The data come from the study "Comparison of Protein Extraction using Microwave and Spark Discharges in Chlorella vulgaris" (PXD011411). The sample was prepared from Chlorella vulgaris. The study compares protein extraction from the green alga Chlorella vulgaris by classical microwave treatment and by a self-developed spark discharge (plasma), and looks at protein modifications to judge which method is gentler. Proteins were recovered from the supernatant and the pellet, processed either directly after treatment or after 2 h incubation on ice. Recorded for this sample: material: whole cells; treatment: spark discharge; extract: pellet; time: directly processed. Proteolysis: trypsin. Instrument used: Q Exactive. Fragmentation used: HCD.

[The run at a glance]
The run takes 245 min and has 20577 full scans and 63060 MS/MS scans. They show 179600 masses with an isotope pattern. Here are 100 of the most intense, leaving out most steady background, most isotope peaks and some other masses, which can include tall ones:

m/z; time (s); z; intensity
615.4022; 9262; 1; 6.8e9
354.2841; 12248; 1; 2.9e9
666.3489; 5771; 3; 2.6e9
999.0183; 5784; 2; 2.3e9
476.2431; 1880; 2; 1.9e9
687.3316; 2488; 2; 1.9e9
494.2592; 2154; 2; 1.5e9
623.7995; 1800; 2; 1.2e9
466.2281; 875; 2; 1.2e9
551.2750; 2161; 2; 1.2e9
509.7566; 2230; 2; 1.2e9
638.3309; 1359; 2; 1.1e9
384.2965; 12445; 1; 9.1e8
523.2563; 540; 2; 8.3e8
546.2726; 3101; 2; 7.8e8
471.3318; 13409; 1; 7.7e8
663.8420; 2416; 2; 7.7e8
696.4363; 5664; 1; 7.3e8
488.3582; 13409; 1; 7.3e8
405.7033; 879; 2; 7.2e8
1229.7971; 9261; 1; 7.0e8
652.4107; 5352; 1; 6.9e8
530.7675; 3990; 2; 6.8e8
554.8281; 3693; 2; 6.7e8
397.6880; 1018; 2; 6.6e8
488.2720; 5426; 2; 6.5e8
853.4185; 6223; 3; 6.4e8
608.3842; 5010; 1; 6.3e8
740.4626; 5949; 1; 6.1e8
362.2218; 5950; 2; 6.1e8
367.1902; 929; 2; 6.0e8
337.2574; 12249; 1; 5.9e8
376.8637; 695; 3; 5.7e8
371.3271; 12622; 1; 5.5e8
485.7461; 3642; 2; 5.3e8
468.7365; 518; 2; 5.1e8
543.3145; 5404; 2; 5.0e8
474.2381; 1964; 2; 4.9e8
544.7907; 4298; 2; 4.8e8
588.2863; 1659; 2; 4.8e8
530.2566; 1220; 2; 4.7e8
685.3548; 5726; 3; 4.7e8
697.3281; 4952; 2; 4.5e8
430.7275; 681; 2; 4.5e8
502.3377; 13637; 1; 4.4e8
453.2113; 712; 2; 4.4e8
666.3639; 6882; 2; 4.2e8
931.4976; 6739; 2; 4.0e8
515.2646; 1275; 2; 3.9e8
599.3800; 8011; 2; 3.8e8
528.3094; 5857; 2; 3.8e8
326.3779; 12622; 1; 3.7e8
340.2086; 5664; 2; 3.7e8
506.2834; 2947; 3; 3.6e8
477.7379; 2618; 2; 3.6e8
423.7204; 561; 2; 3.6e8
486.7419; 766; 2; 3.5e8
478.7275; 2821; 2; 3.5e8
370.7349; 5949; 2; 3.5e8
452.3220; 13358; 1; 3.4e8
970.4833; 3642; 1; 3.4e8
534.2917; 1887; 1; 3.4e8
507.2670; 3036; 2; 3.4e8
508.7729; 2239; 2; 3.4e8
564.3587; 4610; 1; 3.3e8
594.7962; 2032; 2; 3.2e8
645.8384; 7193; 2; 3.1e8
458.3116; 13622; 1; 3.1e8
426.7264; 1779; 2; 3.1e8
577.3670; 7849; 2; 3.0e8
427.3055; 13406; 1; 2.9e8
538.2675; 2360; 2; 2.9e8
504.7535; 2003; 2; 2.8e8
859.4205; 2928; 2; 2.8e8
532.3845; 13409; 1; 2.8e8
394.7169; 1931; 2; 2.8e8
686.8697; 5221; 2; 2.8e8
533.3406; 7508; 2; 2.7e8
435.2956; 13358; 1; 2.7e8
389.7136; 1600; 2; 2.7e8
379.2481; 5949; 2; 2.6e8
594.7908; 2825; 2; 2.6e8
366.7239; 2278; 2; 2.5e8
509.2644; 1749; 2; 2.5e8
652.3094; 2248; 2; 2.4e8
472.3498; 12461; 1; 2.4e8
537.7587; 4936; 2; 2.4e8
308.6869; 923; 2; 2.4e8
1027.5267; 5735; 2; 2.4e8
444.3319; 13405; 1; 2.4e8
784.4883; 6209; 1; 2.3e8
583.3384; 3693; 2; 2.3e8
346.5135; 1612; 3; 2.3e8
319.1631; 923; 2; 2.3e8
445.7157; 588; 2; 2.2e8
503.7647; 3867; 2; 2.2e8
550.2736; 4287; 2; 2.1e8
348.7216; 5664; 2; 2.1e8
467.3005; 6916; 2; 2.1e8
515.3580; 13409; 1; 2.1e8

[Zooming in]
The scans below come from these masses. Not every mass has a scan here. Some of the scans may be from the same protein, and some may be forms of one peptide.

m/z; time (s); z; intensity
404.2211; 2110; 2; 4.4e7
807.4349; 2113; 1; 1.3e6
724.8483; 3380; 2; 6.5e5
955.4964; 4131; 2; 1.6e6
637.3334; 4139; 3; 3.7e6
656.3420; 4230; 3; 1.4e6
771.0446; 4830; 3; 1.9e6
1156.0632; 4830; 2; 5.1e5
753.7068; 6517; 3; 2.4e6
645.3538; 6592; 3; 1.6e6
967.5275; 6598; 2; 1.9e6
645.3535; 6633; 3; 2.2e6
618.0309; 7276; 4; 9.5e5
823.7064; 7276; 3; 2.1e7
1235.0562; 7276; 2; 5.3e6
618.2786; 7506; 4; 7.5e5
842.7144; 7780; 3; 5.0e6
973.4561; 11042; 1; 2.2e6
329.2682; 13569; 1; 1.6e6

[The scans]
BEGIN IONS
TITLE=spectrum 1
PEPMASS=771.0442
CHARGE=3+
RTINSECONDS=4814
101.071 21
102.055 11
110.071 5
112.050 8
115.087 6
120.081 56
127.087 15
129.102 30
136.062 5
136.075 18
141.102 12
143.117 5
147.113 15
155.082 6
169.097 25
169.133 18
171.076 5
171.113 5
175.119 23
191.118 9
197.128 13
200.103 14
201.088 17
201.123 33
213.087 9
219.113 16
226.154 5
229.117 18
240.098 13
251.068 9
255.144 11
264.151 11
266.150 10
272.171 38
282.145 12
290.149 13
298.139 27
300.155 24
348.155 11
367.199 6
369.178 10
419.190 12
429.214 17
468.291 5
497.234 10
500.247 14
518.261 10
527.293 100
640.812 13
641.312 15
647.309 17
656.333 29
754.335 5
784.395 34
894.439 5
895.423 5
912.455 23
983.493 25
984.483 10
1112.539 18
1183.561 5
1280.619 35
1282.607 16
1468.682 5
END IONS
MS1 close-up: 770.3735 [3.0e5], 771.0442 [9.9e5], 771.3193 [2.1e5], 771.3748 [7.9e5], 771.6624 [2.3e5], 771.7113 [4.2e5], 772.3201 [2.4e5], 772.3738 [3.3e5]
Sequence: EVAFAEPVSTPAEAQQEPGTPR
Chance of being right: 99%
Not ruled out: none
Protein: Uncharacterized protein (D9Q98_008303, A0A9D4TGC9)
Fragment annotation:
mz,ion
101.071,imm Q
102.055,a1
120.081,imm F
127.087,internal PG-28
141.102,internal PA-28
143.117,internal VA-28
155.082,internal PG
169.097,internal PA
169.133,internal PV-28
171.113,internal VA
175.119,y1
191.118,internal AF-28
197.128,internal PV
200.103,internal AQ
201.088,internal AE
201.123,a2
219.113,internal AF
229.117,b2
255.144,y2-17
264.151,y5^2+
272.171,y2
282.145,b3-18
290.149,internal AFA
298.139,internal AEP
300.155,b3
348.155,internal FAE
369.178,internal PAEA
419.190,internal AFAE
429.214,b4-18
497.234,internal PAEAQ
500.247,b5-18
518.261,b5
527.293,y5
640.812,y12^2+
641.312,y12^2+ iso1
647.309,b6
656.333,y6
784.395,y7
894.439,y8-18
895.423,y8-17
912.455,y8
983.493,y9
1112.539,y10
1183.561,y11
1280.619,y12
1468.682,y14

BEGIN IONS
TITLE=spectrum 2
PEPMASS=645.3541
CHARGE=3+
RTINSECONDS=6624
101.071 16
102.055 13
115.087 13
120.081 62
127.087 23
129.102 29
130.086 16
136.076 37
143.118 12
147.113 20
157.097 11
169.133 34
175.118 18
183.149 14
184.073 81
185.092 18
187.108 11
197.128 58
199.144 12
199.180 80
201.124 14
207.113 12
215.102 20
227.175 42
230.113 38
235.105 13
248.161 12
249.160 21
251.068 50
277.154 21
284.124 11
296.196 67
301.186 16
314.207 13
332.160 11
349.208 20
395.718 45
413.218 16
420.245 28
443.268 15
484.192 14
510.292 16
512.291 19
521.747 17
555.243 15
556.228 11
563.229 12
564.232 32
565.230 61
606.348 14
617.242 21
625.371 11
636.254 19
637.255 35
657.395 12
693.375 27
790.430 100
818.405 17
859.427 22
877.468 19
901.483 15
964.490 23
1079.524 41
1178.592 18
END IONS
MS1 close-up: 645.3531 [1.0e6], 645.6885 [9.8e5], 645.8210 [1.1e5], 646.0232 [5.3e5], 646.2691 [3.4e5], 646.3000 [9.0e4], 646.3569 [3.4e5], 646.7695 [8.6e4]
Sequence: LLSFPVVVDSSPSSVATTK
Chance of being right: 99%
Not ruled out: none
Protein: Uncharacterized protein (D9Q98_008303, A0A9D4TGC9)
Fragment annotation:
mz,ion
120.081,imm F
129.102,y1-18
130.086,y1-17
147.113,y1
157.097,internal SP-28
169.133,internal PV-28
185.092,internal SP
187.108,internal SV
197.128,internal PV
199.144,internal VV
199.180,a2
201.124,internal LS
207.113,internal SF-28
215.102,internal VD
227.175,b2
235.105,internal SF
248.161,y2
296.196,b3-18
314.207,b3
332.160,internal SFP
349.208,y3
395.718,y8^2+
420.245,y4
443.268,b4-18
510.292,internal PVVVD
606.348,y6
657.395,b6
693.375,y7
790.430,y8
877.468,y9
964.490,y10
1079.524,y11
1178.592,y12

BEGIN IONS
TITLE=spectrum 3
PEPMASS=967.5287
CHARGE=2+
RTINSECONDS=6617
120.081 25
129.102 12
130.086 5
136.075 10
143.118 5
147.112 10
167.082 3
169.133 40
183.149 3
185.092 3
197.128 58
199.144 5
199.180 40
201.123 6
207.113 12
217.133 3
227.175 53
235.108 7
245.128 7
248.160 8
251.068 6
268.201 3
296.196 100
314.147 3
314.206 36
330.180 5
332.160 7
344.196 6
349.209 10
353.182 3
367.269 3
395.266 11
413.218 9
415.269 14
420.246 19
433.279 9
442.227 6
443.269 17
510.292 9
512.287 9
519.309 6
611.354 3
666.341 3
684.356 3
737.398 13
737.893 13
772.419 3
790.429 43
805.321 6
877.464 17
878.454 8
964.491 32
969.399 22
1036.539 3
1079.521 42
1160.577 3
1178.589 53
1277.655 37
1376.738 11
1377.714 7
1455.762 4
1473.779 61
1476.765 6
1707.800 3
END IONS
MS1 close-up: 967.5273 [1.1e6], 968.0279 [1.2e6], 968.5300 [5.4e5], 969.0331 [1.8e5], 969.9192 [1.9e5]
Same neutral mass as scan 2, at another charge and at about the same time. Shared peaks include that scan's y2, y3, y4, y8, y9, y10, y11 and y12.
Sequence: LLSFPVVVDSSPSSVATTK
Chance of being right: 99%
Not ruled out: none
Protein: Uncharacterized protein (D9Q98_008303, A0A9D4TGC9)
Fragment annotation:
mz,ion
120.081,imm F
129.102,y1-18
130.086,y1-17
147.112,y1
167.082,internal SP-18
169.133,internal PV-28
185.092,internal SP
197.128,internal PV
199.144,internal VV
199.180,a2
201.123,internal LS
207.113,internal SF-28
217.133,internal FP-28
227.175,b2
235.108,internal SF
245.128,internal FP
248.160,y2
296.196,b3-18
314.147,internal SFP-18
314.206,b3
332.160,internal SFP
344.196,internal FPV
349.209,y3
395.266,internal PVVV
420.246,y4
442.227,internal PSSVA
443.269,b4-18
510.292,internal PVVVD
519.309,y5
737.398,y15^2+
737.893,y15^2+ iso1
772.419,y8-18
790.429,y8
877.464,y9
964.491,y10
1079.521,y11
1160.577,y12-18
1178.589,y12
1277.655,y13
1376.738,y14
1455.762,y15-18
1473.779,y15

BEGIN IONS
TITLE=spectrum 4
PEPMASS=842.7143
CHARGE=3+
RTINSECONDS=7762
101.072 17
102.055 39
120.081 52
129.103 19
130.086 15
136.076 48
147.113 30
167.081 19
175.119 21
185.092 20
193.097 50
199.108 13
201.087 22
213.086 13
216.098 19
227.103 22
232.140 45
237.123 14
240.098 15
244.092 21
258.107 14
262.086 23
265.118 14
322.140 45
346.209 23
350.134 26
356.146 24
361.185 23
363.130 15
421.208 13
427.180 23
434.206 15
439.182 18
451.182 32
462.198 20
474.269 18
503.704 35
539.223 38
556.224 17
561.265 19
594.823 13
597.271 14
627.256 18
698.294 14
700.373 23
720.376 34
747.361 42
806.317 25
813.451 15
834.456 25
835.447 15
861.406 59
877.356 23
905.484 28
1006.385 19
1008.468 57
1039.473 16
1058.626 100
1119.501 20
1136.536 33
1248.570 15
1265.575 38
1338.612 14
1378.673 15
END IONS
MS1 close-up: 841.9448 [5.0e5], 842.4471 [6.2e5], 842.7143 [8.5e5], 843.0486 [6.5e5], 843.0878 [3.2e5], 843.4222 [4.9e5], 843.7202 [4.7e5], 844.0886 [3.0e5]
Sequence: (+57.02)-YETPEEAEAAIEQFNGSELEGR
Chance of being right: 50%
Not ruled out: YE(+57.02)TPEEAEAAIEQFNGSELEGR (15%)
Protein: RRM domain-containing protein (D9Q98_002171, A0A9D4TVV3), if the peptide is right
Fragment annotation for the first candidate:
mz,ion
101.072,imm Q
102.055,imm E
120.081,imm F
136.076,imm Y
175.119,y1
193.097,a1
199.108,internal TP
201.087,internal EA
227.103,internal PE
232.140,y2
240.098,internal EQ-18
258.107,internal EQ
322.140,a2
350.134,b2
356.146,internal PEE
361.185,y3
427.180,internal PEEA
451.182,b3
474.269,y4
556.224,internal PEEAE
747.361,y7
806.317,b6
861.406,y8
877.356,b7
1006.385,b8
1008.468,y9
1119.501,y10-17
1136.536,y10
1248.570,y11-17
1265.575,y11
1378.673,y12

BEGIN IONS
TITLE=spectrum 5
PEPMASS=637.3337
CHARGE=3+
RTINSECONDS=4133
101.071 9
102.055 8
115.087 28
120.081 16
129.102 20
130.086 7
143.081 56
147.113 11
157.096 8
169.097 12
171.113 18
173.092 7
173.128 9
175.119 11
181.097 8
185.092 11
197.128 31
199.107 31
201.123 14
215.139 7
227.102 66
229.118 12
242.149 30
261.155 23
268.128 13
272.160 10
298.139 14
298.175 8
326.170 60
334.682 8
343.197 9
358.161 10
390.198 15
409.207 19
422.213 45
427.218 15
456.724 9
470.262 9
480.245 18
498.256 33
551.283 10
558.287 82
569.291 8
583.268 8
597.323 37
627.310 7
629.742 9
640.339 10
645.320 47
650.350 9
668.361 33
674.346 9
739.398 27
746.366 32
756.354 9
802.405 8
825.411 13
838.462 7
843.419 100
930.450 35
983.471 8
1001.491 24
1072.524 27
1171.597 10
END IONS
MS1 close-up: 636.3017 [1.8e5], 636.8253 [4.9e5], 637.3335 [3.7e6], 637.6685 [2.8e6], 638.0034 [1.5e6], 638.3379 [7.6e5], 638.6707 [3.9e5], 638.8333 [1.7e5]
Sequence: AAVPEVTAVAASPTSPAEGGK
Chance of being right: 90%
Not ruled out: AAVPETVAVAASPTSPAEGGK (10%)
Protein: Uncharacterized protein (D9Q98_008303, A0A9D4TGC9)
Fragment annotation for the first candidate:
mz,ion
102.055,imm E
115.087,a2
129.102,y1-18
130.086,y1-17
143.081,b2
147.113,y1
157.096,internal SP-28
169.097,internal PA
171.113,internal AV
173.092,internal TA
173.128,internal VT-28
181.097,internal PT-18
185.092,internal SP
197.128,internal VP
199.107,internal PT
201.123,internal VT
227.102,internal PE
229.118,internal EV
242.149,b3
261.155,y3
272.160,internal VTA
298.139,internal PAE
326.170,internal VPE
343.197,internal TAVA
390.198,y4
422.213,y9^2+
427.218,internal PEVT
456.724,y10-18^2+
498.256,internal PEVTA
558.287,y6
583.268,internal PTSPAE
597.323,internal PEVTAV
627.310,y7-18
645.320,y7
650.350,b7-18
668.361,b7
739.398,b8
746.366,y8
825.411,y9-18
838.462,b9
843.419,y9
930.450,y10
983.471,y11-18
1001.491,y11
1072.524,y12
1171.597,y13

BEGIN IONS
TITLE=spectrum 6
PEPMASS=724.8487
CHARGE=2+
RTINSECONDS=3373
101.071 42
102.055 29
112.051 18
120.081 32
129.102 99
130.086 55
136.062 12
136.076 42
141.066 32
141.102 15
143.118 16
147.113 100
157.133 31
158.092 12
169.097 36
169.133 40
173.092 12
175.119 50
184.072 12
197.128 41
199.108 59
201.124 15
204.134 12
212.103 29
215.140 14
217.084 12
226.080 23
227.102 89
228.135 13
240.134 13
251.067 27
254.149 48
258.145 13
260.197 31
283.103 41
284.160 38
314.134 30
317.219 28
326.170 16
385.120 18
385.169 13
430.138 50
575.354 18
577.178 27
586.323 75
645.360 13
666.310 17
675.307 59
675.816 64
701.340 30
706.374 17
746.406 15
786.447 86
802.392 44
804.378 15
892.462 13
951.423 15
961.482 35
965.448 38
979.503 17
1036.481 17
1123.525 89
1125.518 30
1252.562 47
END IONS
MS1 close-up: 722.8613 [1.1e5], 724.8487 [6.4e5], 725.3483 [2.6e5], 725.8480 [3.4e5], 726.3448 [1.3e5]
Sequence: VPESAYTDGPDGLK
Chance of being right: 99%
Not ruled out: none
Protein: peptidylprolyl isomerase (D9Q98_005344, A0A9D4YVR9)
Fragment annotation:
mz,ion
102.055,imm E
129.102,y1-18
130.086,y1-17
136.076,imm Y
147.113,y1
169.133,a2
197.128,b2
260.197,y2
314.134,internal PES
317.219,y3
326.170,b3
385.169,internal PESA
586.323,y6
666.310,y13-18^2+
675.307,y13^2+
701.340,y7
802.392,y8
965.448,y9
1036.481,y10
1123.525,y11
1252.562,y12

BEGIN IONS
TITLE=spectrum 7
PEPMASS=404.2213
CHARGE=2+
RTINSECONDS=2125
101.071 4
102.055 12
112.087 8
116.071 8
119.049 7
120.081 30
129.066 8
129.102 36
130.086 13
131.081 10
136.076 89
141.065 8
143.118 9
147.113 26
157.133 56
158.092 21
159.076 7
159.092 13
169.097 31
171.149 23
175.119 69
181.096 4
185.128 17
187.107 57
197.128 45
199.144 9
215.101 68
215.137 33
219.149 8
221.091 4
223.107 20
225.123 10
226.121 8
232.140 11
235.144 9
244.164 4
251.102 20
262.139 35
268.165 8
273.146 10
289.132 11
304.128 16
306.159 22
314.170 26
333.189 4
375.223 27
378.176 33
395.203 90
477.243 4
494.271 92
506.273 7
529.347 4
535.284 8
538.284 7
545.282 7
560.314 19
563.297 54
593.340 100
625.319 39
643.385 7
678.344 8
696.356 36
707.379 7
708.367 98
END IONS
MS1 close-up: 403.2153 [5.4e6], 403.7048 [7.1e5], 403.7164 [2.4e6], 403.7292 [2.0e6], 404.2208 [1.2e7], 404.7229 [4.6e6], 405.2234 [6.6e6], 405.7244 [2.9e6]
Sequence: VDVVYGR
Chance of being right: 99%
Not ruled out: none
Protein: RRM domain-containing protein (D9Q98_002171, A0A9D4TVV3)
Fragment annotation:
mz,ion
112.087,imm R-17
136.076,imm Y
158.092,y1-17
171.149,internal VV-28
175.119,y1
187.107,a2
199.144,internal VV
215.101,b2
221.091,internal YG
232.140,y2
314.170,b3
378.176,y3-17
395.203,y3
477.243,y4-17
494.271,y4
593.340,y5
708.367,y6

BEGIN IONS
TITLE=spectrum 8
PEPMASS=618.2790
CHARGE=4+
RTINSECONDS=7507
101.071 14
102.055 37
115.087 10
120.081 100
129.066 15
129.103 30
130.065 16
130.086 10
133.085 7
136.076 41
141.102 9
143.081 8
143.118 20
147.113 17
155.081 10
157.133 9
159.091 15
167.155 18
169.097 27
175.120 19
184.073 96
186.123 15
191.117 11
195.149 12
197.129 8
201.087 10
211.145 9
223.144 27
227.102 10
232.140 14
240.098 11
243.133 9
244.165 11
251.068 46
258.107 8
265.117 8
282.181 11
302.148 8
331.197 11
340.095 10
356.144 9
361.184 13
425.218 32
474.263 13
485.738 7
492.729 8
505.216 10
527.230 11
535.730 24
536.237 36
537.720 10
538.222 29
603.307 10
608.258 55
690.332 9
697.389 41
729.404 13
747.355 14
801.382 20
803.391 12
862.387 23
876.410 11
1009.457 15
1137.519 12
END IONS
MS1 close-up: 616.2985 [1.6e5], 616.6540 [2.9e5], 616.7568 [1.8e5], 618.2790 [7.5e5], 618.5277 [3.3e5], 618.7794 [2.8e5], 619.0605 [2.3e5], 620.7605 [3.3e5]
Sequence: YETPEEAEAAIEQFN(+0.98)GSELEGR
Chance of being right: 90%
Not ruled out: none
Protein: RRM domain-containing protein (D9Q98_002171, A0A9D4TVV3)
Fragment annotation:
mz,ion
101.071,imm Q
102.055,imm E
120.081,imm F
136.076,imm Y
175.120,y1
232.140,y2
265.117,a2
356.144,internal PEE
361.184,y3
474.263,y4
603.307,y5
690.332,y6
747.355,y7
862.387,y8
1009.457,y9
1137.519,y10

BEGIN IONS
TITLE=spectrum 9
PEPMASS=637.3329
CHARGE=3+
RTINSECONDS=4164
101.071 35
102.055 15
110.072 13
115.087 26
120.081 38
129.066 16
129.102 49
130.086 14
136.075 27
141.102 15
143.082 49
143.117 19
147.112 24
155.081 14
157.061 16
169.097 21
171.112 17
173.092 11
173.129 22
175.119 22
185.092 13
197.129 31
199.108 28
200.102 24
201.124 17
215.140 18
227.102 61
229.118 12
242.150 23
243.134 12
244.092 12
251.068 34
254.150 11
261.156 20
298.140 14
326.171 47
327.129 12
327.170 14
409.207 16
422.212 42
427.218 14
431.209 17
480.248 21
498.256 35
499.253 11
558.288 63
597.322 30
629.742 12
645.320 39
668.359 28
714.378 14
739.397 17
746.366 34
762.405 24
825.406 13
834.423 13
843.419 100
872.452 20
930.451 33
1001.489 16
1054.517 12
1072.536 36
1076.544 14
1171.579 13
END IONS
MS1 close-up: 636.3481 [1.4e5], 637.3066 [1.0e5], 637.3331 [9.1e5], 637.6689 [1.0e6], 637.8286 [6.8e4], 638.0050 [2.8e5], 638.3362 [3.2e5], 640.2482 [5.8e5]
The same precursor as scan 5. The peaks in common include scan 5's y3, y6, y7, y8, y9, y9^2+, y10 and y11.
Sequence: AAVPEVTAVAASPTSPAEGGK
Chance of being right: 99%
Not ruled out: none
Protein: Uncharacterized protein (D9Q98_008303, A0A9D4TGC9)
Fragment annotation:
mz,ion
102.055,imm E
115.087,a2
129.102,y1-18
130.086,y1-17
143.082,b2
147.112,y1
242.150,b3
244.092,internal EGG
261.156,y3
298.140,internal PAE
326.171,internal VPE
422.212,y9^2+
427.218,internal PEVT
498.256,internal PEVTA
558.288,y6
597.322,internal PEVTAV
645.320,y7
668.359,b7
739.397,b8
746.366,y8
825.406,y9-18
843.419,y9
930.451,y10
1001.489,y11
1054.517,y12-18

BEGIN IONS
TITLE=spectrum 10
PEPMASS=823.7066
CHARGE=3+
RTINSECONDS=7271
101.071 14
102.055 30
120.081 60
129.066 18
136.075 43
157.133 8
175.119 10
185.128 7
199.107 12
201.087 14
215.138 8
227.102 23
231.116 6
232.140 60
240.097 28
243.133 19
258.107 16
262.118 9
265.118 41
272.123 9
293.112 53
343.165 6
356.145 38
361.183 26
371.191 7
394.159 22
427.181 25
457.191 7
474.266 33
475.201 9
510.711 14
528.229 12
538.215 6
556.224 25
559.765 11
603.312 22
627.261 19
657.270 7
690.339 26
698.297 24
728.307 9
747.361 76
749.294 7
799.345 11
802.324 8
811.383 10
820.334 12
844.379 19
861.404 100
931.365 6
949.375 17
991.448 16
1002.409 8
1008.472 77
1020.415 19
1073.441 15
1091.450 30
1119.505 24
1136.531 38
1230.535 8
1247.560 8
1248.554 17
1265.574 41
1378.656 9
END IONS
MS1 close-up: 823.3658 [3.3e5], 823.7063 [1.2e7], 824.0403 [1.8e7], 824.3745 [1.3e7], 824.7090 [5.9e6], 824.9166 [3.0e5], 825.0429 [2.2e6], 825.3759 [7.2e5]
Relative to scan 8, this peptide measures about 0.99 Da lighter. The peaks in common include that scan's y1, y2, y3, y4, y5, y6 and y7. Moved by the same mass: that scan's y8 to 861.404, y9 to 1008.472, y10 to 1136.531.
Sequence: YETPEEAEAAIEQFNGSELEGR
Chance of being right: 99%
Not ruled out: none
Protein: RRM domain-containing protein (D9Q98_002171, A0A9D4TVV3)
Fragment annotation:
mz,ion
101.071,imm Q
102.055,imm E
120.081,imm F
136.075,imm Y
157.133,internal AI-28
175.119,y1
185.128,internal AI
199.107,internal TP
201.087,internal EA
215.138,internal IE-28
227.102,internal PE
232.140,y2
240.097,internal EQ-18
243.133,internal IE
258.107,internal EQ
262.118,internal FN
265.118,a2
272.123,internal AEA
293.112,b2
356.145,internal PEE
361.183,y3
371.191,internal IEQ
394.159,b3
427.181,internal PEEA
457.191,internal ETPE
474.266,y4
556.224,internal PEEAE
559.765,y10-18^2+
603.312,y5
627.261,internal PEEAEA
690.339,y6
747.361,y7
749.294,b6
802.324,b7-18
820.334,b7
844.379,y8-17
861.404,y8
931.365,b8-18
949.375,b8
991.448,y9-17
1002.409,b9-18
1008.472,y9
1020.415,b9
1073.441,b10-18
1091.450,b10
1119.505,y10-17
1136.531,y10
1247.560,y11-18
1248.554,y11-17
1265.574,y11
1378.656,y12

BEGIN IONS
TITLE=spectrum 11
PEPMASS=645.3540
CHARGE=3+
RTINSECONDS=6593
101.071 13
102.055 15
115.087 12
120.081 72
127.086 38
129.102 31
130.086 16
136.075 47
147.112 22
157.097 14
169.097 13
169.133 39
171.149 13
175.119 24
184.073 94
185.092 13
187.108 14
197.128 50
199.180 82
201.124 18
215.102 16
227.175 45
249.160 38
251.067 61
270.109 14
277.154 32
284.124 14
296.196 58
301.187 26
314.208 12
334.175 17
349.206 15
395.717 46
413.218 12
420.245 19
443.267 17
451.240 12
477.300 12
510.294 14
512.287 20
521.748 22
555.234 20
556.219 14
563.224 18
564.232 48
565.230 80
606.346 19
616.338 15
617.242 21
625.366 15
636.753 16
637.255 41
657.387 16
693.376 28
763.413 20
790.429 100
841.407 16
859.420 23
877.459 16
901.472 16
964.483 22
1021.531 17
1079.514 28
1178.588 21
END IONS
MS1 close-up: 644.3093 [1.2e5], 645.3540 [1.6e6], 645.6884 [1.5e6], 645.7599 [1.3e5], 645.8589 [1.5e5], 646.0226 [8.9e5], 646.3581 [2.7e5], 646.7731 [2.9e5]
Same precursor as scan 2. Recurring here: that scan's y6, y7, y8, y8^2+, y9, y10, y11 and y12.
Sequence: LLSFPVVVDSSPSSVATTK
Chance of being right: 99%
Not ruled out: none
Protein: Uncharacterized protein (D9Q98_008303, A0A9D4TGC9)
Fragment annotation:
mz,ion
120.081,imm F
129.102,y1-18
130.086,y1-17
147.112,y1
199.180,a2
227.175,b2
296.196,b3-18
314.208,b3
349.206,y3
395.717,y8^2+
420.245,y4
443.267,b4-18
510.294,internal PVVVD
606.346,y6
657.387,b6
693.376,y7
790.429,y8
877.459,y9
964.483,y10
1079.514,y11
1178.588,y12

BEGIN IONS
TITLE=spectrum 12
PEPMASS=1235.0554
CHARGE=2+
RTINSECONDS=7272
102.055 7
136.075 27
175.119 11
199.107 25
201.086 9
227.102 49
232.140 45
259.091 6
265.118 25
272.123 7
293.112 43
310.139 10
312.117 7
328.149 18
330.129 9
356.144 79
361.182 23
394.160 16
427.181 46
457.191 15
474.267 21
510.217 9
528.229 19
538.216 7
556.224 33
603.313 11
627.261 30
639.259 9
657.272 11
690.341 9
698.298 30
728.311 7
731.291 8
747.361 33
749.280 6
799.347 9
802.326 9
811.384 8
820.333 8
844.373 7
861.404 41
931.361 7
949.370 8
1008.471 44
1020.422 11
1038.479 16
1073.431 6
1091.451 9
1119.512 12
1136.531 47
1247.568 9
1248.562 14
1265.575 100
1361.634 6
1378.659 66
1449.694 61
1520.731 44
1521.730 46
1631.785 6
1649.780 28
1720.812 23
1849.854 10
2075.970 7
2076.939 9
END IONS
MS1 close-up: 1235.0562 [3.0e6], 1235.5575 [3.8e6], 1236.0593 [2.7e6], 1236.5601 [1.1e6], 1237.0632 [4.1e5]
The same neutral mass as scan 10, in a different charge state and at about the same time. The peaks in common include scan 10's y5, y6, y7, y8, y9, y10, y11 and y12.
Sequence: YETPEEAEAAIEQFNGSELEGR
Chance of being right: 99%
Not ruled out: none
Protein: RRM domain-containing protein (D9Q98_002171, A0A9D4TVV3)
Fragment annotation:
mz,ion
102.055,imm E
136.075,imm Y
175.119,y1
199.107,internal TP
201.086,internal EA
227.102,internal PE
232.140,y2
259.091,internal EE
265.118,a2
272.123,internal AEA
293.112,b2
310.139,internal ETP-18
312.117,internal EEA-18
328.149,internal ETP
330.129,internal EEA
356.144,internal PEE
361.182,y3
394.160,b3
427.181,internal PEEA
457.191,internal ETPE
474.267,y4
556.224,internal PEEAE
603.313,y5
627.261,internal PEEAEA
690.341,y6
731.291,b6-18
747.361,y7
802.326,b7-18
820.333,b7
844.373,y8-17
861.404,y8
931.361,b8-18
949.370,b8
1008.471,y9
1020.422,b9
1038.479,y19^2+
1073.431,b10-18
1091.451,b10
1119.512,y10-17
1136.531,y10
1247.568,y11-18
1248.562,y11-18 iso1
1265.575,y11
1361.634,y12-17
1378.659,y12
1449.694,y13
1520.731,y14
1521.730,y14 iso1
1649.780,y15
1720.812,y16
1849.854,y17

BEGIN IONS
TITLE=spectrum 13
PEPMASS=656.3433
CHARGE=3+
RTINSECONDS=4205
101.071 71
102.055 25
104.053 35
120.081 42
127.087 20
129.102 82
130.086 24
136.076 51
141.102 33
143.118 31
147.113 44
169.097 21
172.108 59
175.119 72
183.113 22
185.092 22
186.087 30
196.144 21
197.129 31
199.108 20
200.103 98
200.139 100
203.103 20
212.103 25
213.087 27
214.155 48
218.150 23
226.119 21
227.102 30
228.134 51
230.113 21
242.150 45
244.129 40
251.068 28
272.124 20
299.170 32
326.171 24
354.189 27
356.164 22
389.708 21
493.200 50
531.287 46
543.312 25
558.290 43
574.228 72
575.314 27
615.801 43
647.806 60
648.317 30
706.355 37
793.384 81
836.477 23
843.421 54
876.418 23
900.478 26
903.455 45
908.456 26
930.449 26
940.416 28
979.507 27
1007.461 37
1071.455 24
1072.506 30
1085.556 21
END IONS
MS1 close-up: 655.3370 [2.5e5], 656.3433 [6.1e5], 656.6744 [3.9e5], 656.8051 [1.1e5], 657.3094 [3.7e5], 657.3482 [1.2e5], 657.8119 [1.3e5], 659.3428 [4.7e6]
Sequence: (+57.02)-AAVPEVTAVAASPTSPAEGGK
Chance of being right: 40%
Not ruled out: none
Protein: Uncharacterized protein (D9Q98_008303, A0A9D4TGC9), if the peptide is right
Fragment annotation:
mz,ion
101.071,a1
102.055,imm E
129.102,y1-18
130.086,y1-17
147.113,y1
172.108,a2
200.103,b2
212.103,internal AAS-18
230.113,internal AAS
242.150,internal AVA
244.129,y3-17
299.170,b3
326.171,internal VPE
558.290,y6
843.421,y9
930.449,y10

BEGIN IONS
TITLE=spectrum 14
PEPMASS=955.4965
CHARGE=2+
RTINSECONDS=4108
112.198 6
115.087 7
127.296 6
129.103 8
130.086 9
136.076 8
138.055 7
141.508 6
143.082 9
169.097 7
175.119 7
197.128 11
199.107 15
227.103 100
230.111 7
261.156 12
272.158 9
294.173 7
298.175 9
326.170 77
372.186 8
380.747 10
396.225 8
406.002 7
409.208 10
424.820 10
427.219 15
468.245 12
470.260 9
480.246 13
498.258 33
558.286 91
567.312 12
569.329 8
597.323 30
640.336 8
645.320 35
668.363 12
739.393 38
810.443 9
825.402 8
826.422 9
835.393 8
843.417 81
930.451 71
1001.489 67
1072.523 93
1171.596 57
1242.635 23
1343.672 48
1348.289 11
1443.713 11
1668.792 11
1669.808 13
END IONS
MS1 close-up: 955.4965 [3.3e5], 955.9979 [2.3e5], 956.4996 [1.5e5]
Same neutral mass as scan 5, at another charge and at about the same time. Recurring here: scan 5's y3, y6, y7, y9, y10, y11, y12 and y13.
Sequence: AAVPEVTAVAASPTSPAEGGK
Chance of being right: 99%
Not ruled out: none
Protein: Uncharacterized protein (D9Q98_008303, A0A9D4TGC9)
Fragment annotation:
mz,ion
115.087,a2
129.103,y1-18
130.086,y1-17
143.082,b2
169.097,internal PA
197.128,internal VP
199.107,internal PT
227.103,internal PE
230.111,internal AAS
261.156,y3
272.158,internal VTA
326.170,internal VPE
372.186,y4-18
427.219,internal PEVT
468.245,b5
498.258,internal PEVTA
558.286,y6
567.312,b6
597.323,internal PEVTAV
645.320,y7
668.363,b7
739.393,b8
825.402,y9-18
826.422,y18-17^2+
843.417,y9
930.451,y10
1001.489,y11
1072.523,y12
1171.596,y13
1242.635,y14
1343.672,y15

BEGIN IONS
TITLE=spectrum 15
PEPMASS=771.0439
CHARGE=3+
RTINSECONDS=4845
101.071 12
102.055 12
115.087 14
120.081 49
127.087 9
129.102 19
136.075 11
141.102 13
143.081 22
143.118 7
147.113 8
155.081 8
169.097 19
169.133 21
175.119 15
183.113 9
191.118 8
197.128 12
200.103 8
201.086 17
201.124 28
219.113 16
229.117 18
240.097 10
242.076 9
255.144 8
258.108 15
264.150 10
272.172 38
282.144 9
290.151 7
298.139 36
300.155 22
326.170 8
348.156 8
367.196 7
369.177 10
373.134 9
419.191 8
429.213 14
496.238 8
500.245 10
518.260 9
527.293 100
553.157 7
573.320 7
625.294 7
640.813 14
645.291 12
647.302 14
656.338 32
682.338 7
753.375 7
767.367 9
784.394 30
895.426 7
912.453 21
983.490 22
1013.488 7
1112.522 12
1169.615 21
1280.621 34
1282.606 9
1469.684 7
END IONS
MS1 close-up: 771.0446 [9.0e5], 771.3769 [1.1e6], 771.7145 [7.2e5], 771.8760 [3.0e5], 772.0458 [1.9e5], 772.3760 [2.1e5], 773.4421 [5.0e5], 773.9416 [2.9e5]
The same precursor as scan 1. The peaks in common include scan 1's y5^2+, y6, y7, y8, y9, y10, y12 and y12^2+.
Sequence: EVAFAEPVSTPAEAQQEPGTPR
Chance of being right: 99%
Not ruled out: none
Protein: Uncharacterized protein (D9Q98_008303, A0A9D4TGC9)
Fragment annotation:
mz,ion
101.071,imm Q
102.055,a1
120.081,imm F
127.087,internal PG-28
141.102,internal PA-28
155.081,internal PG
169.097,internal PA
169.133,internal PV-28
175.119,y1
191.118,internal AF-28
197.128,internal PV
200.103,internal AQ
201.086,internal AE
201.124,a2
219.113,internal AF
229.117,b2
240.097,internal QE-18
255.144,y2-17
258.108,internal QE
264.150,y5^2+
272.172,y2
282.144,b3-18
290.151,internal AFA
298.139,internal AEP
300.155,b3
326.170,internal EPV
348.156,internal FAE
369.177,internal PAEA
419.191,internal AFAE
429.213,b4-18
500.245,b5-18
518.260,b5
527.293,y5
625.294,internal PAEAQQ
640.813,y12^2+
647.302,b6
656.338,y6
682.338,y13-18^2+
767.367,y7-17
784.394,y7
895.426,y8-17
912.453,y8
983.490,y9
1013.488,b10-18
1112.522,y10
1280.621,y12

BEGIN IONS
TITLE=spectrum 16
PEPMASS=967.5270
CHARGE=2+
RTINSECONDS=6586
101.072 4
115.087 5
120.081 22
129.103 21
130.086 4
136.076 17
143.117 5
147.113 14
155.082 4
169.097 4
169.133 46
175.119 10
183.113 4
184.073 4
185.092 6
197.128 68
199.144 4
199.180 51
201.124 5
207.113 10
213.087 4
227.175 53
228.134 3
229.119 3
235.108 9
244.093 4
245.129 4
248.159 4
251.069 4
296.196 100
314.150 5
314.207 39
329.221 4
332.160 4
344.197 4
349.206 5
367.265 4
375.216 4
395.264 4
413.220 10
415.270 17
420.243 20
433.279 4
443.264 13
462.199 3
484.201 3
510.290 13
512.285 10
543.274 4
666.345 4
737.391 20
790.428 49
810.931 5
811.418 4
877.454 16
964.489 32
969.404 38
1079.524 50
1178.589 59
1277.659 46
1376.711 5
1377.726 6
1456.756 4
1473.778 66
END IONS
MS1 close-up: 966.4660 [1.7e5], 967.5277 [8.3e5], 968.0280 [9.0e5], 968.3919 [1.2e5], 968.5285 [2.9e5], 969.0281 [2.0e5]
Same neutral mass as scan 11, at another charge and at about the same time. The peaks in common include that scan's y1, y3, y4, y8, y9, y10, y11 and y12.
Sequence: LLSFPVVVDSSPSSVATTK
Chance of being right: 99%
Not ruled out: none
Protein: Uncharacterized protein (D9Q98_008303, A0A9D4TGC9)
Fragment annotation:
mz,ion
120.081,imm F
129.103,y1-18
130.086,y1-17
147.113,y1
169.133,internal PV-28
183.113,internal LS-18
185.092,internal SP
197.128,internal PV
199.144,internal VV
199.180,a2
201.124,internal LS
207.113,internal SF-28
227.175,b2
235.108,internal SF
245.129,internal FP
248.159,y2
296.196,b3-18
314.150,internal SFP-18
314.207,b3
332.160,internal SFP
344.197,internal FPV
349.206,y3
395.264,internal PVVV
420.243,y4
443.264,b4-18
510.290,internal PVVVD
543.274,internal PSSVAT
737.391,y15^2+
790.428,y8
810.931,y16^2+
877.454,y9
964.489,y10
1079.524,y11
1178.589,y12
1277.659,y13
1376.711,y14
1456.756,y15-17
1473.778,y15

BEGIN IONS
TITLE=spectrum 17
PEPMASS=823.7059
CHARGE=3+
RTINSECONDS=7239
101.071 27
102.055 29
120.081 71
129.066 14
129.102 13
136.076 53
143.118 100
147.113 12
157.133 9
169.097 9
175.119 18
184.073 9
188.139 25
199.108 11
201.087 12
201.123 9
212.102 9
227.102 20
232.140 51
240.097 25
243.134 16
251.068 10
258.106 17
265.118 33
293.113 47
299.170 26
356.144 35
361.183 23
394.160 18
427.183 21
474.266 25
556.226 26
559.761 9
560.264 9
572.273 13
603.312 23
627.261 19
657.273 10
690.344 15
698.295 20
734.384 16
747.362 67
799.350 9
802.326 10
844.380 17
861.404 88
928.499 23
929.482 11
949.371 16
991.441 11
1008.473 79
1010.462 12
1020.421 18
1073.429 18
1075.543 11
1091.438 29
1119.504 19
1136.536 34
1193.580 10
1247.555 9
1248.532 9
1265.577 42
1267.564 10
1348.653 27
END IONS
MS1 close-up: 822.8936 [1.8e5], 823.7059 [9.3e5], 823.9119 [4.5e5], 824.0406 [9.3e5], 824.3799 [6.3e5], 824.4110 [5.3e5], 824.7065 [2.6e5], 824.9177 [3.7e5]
Same neutral mass as scan 12, in a different charge state. The peaks in common include that scan's y4, y5, y6, y7, y8, y9, y10 and y11.
Sequence: YETPEEAEAAIEQFNGSELEGR
Chance of being right: 99%
Not ruled out: none
Protein: RRM domain-containing protein (D9Q98_002171, A0A9D4TVV3)
Fragment annotation:
mz,ion
101.071,imm Q
102.055,imm E
120.081,imm F
136.076,imm Y
175.119,y1
199.108,internal TP
201.087,internal EA
227.102,internal PE
232.140,y2
240.097,internal EQ-18
243.134,internal IE
258.106,internal EQ
265.118,a2
293.113,b2
356.144,internal PEE
361.183,y3
394.160,b3
427.183,internal PEEA
474.266,y4
556.226,internal PEEAE
559.761,y10-18^2+
560.264,y10-18^2+ iso1
603.312,y5
627.261,internal PEEAEA
690.344,y6
747.362,y7
802.326,b7-18
844.380,y8-17
861.404,y8
949.371,b8
991.441,y9-17
1008.473,y9
1020.421,b9
1073.429,b10-18
1119.504,y10-17
1136.536,y10
1247.555,y11-18
1265.577,y11

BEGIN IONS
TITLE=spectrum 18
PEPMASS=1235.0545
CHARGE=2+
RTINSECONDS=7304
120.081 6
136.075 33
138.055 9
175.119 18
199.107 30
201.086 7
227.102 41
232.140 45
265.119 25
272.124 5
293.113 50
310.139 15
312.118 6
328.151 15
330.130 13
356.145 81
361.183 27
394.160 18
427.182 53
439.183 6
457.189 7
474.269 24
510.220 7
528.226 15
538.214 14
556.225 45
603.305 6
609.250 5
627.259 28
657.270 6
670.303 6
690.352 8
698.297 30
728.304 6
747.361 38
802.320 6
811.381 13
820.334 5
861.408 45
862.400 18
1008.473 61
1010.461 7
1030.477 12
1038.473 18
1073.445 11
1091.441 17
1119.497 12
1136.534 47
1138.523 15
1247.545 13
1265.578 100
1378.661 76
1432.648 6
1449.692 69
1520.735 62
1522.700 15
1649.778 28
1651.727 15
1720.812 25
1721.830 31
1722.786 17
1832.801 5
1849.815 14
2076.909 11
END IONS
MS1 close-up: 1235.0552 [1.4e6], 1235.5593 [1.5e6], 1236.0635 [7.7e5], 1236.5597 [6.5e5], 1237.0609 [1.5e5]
Same neutral mass as scan 17, in a different charge state. Shared peaks include scan 17's y3, y4, y5, y7, y8, y9, y10 and y11.
Sequence: YETPEEAEAAIEQFNGSELEGR
Chance of being right: 99%
Not ruled out: none
Protein: RRM domain-containing protein (D9Q98_002171, A0A9D4TVV3)
Fragment annotation:
mz,ion
120.081,imm F
136.075,imm Y
175.119,y1
199.107,internal TP
201.086,internal EA
227.102,internal PE
232.140,y2
265.119,a2
272.124,internal AEA
293.113,b2
310.139,internal ETP-18
312.118,internal EEA-18
328.151,internal ETP
330.130,internal EEA
356.145,internal PEE
361.183,y3
394.160,b3
427.182,internal PEEA
474.269,y4
556.225,internal PEEAE
603.305,y5
627.259,internal PEEAEA
747.361,y7
802.320,b7-18
820.334,b7
861.408,y8
1008.473,y9
1038.473,y19^2+
1073.445,b10-18
1091.441,b10
1119.497,y10-17
1136.534,y10
1265.578,y11
1378.661,y12
1449.692,y13
1520.735,y14
1649.778,y15
1720.812,y16

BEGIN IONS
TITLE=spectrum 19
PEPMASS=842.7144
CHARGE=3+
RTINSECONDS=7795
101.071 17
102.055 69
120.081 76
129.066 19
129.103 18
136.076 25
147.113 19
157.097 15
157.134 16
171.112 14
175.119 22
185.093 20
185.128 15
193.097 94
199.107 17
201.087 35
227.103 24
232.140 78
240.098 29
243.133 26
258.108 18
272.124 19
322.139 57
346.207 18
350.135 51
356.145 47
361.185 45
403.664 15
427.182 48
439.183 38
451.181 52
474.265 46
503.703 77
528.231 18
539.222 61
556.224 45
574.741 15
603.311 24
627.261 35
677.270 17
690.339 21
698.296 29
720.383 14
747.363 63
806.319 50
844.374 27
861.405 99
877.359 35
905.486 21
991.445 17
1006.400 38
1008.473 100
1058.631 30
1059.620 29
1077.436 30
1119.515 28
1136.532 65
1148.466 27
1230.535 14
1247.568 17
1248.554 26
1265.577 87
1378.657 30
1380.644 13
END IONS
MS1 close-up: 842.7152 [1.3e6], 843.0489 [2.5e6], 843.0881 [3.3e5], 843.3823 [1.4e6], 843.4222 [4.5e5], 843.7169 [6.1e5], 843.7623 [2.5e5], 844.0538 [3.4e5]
Sequence: YE(+57.02)TPEEAEAAIEQFNGSELEGR
Chance of being right: 35%
Not ruled out: (+57.02)-YETPEEAEAAIEQFNGSELEGR (30%)
Protein: RRM domain-containing protein (D9Q98_002171, A0A9D4TVV3), if the peptide is right
Fragment annotation for the first candidate:
mz,ion
101.071,imm Q
102.055,imm E
120.081,imm F
136.076,imm Y
157.134,internal AI-28
171.112,internal TP-28
175.119,y1
185.128,internal AI
199.107,internal TP
201.087,internal EA
227.103,internal PE
232.140,y2
240.098,internal EQ-18
243.133,internal IE
258.108,internal EQ
272.124,internal AEA
322.139,a2
350.135,b2
356.145,internal PEE
361.185,y3
427.182,internal PEEA
451.181,b3
474.265,y4
556.224,internal PEEAE
603.311,y5
627.261,internal PEEAEA
690.339,y6
747.363,y7
806.319,b6
844.374,y8-17
861.405,y8
877.359,b7
991.445,y9-17
1006.400,b8
1008.473,y9
1077.436,b9
1119.515,y10-17
1136.532,y10
1148.466,b10
1247.568,y11-18
1248.554,y11-17
1265.577,y11
1378.657,y12

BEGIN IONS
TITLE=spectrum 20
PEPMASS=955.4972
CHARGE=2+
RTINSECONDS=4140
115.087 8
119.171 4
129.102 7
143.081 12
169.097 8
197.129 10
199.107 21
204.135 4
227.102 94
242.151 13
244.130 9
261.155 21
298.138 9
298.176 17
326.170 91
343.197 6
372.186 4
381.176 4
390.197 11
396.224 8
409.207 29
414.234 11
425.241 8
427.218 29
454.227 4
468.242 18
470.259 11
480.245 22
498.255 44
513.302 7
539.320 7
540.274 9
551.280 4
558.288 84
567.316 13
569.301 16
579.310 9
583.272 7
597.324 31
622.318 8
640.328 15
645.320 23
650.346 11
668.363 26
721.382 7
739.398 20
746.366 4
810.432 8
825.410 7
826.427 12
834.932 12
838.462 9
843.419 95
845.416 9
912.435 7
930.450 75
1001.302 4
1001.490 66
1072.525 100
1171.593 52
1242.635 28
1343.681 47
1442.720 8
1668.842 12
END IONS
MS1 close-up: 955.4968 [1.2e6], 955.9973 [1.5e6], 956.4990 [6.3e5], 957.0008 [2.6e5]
Same neutral mass as scan 5, in a different charge state and at about the same time. The peaks in common include that scan's y6, y7, y8, y9, y10, y11, y12 and y13.
Sequence: AAVPEVTAVAASPTSPAEGGK
Chance of being right: 99%
Not ruled out: none
Protein: Uncharacterized protein (D9Q98_008303, A0A9D4TGC9)
Fragment annotation:
mz,ion
115.087,a2
129.102,y1-18
143.081,b2
169.097,internal PA
197.129,internal VP
199.107,internal PT
204.135,y2
227.102,internal PE
242.151,b3
244.130,y3-17
261.155,y3
298.138,internal PAE
326.170,internal VPE
343.197,internal TAVA
372.186,y4-18
390.197,y4
425.241,internal VPEV
427.218,internal PEVT
454.227,internal PTSPA
468.242,b5
498.255,internal PEVTA
539.320,a6
540.274,y6-18
558.288,y6
567.316,b6
583.272,internal PTSPAE
597.324,internal PEVTAV
645.320,y7
650.346,b7-18
668.363,b7
721.382,b8-18
739.398,b8
746.366,y8
825.410,y9-18
834.932,y18^2+
838.462,b9
843.419,y9
912.435,y10-18
930.450,y10
1001.490,y11
1072.525,y12
1171.593,y13
1242.635,y14
1343.681,y15
1668.842,y18

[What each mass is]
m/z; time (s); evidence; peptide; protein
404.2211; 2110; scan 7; VDVVYGR; RRM domain-containing protein (A0A9D4TVV3)
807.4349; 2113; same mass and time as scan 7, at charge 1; VDVVYGR; RRM domain-containing protein (A0A9D4TVV3)
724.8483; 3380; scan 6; VPESAYTDGPDGLK; peptidylprolyl isomerase (A0A9D4YVR9)
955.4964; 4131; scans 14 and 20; AAVPEVTAVAASPTSPAEGGK; Uncharacterized protein (A0A9D4TGC9)
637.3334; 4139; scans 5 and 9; AAVPEVTAVAASPTSPAEGGK; Uncharacterized protein (A0A9D4TGC9)
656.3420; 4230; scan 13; (+57.02)-AAVPEVTAVAASPTSPAEGGK (only a guess); Uncharacterized protein (A0A9D4TGC9), if the peptide is right
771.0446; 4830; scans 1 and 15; EVAFAEPVSTPAEAQQEPGTPR; Uncharacterized protein (A0A9D4TGC9)
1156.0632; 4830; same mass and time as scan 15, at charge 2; EVAFAEPVSTPAEAQQEPGTPR; Uncharacterized protein (A0A9D4TGC9)
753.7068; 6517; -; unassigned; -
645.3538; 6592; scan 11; LLSFPVVVDSSPSSVATTK; Uncharacterized protein (A0A9D4TGC9)
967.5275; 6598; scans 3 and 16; LLSFPVVVDSSPSSVATTK; Uncharacterized protein (A0A9D4TGC9)
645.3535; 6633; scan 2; LLSFPVVVDSSPSSVATTK; Uncharacterized protein (A0A9D4TGC9)
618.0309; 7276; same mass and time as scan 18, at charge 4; YETPEEAEAAIEQFNGSELEGR; RRM domain-containing protein (A0A9D4TVV3)
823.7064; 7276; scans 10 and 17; YETPEEAEAAIEQFNGSELEGR; RRM domain-containing protein (A0A9D4TVV3)
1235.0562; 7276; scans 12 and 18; YETPEEAEAAIEQFNGSELEGR; RRM domain-containing protein (A0A9D4TVV3)
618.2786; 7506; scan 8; YETPEEAEAAIEQFN(+0.98)GSELEGR; RRM domain-containing protein (A0A9D4TVV3)
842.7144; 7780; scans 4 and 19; (+57.02)-YETPEEAEAAIEQFNGSELEGR (uncertain); RRM domain-containing protein (A0A9D4TVV3), if the peptide is right
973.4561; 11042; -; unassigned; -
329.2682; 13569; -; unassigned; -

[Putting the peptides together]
- Scans 1, 2, 3, 5, 9, 11, 14, 15, 16 and 20: 3 peptides of Uncharacterized protein (D9Q98_008303, A0A9D4TGC9). These scans cover residues 123-144, 185-203 and 230-250 of its 278 residues. Scan 13 may belong here too.
- Scans 7, 8, 10, 12, 17 and 18: 2 peptides of RRM domain-containing protein (D9Q98_002171, A0A9D4TVV3). These scans cover residues 178-184 and 196-217 of its 227 residues. Scans 4 and 19 may belong here too.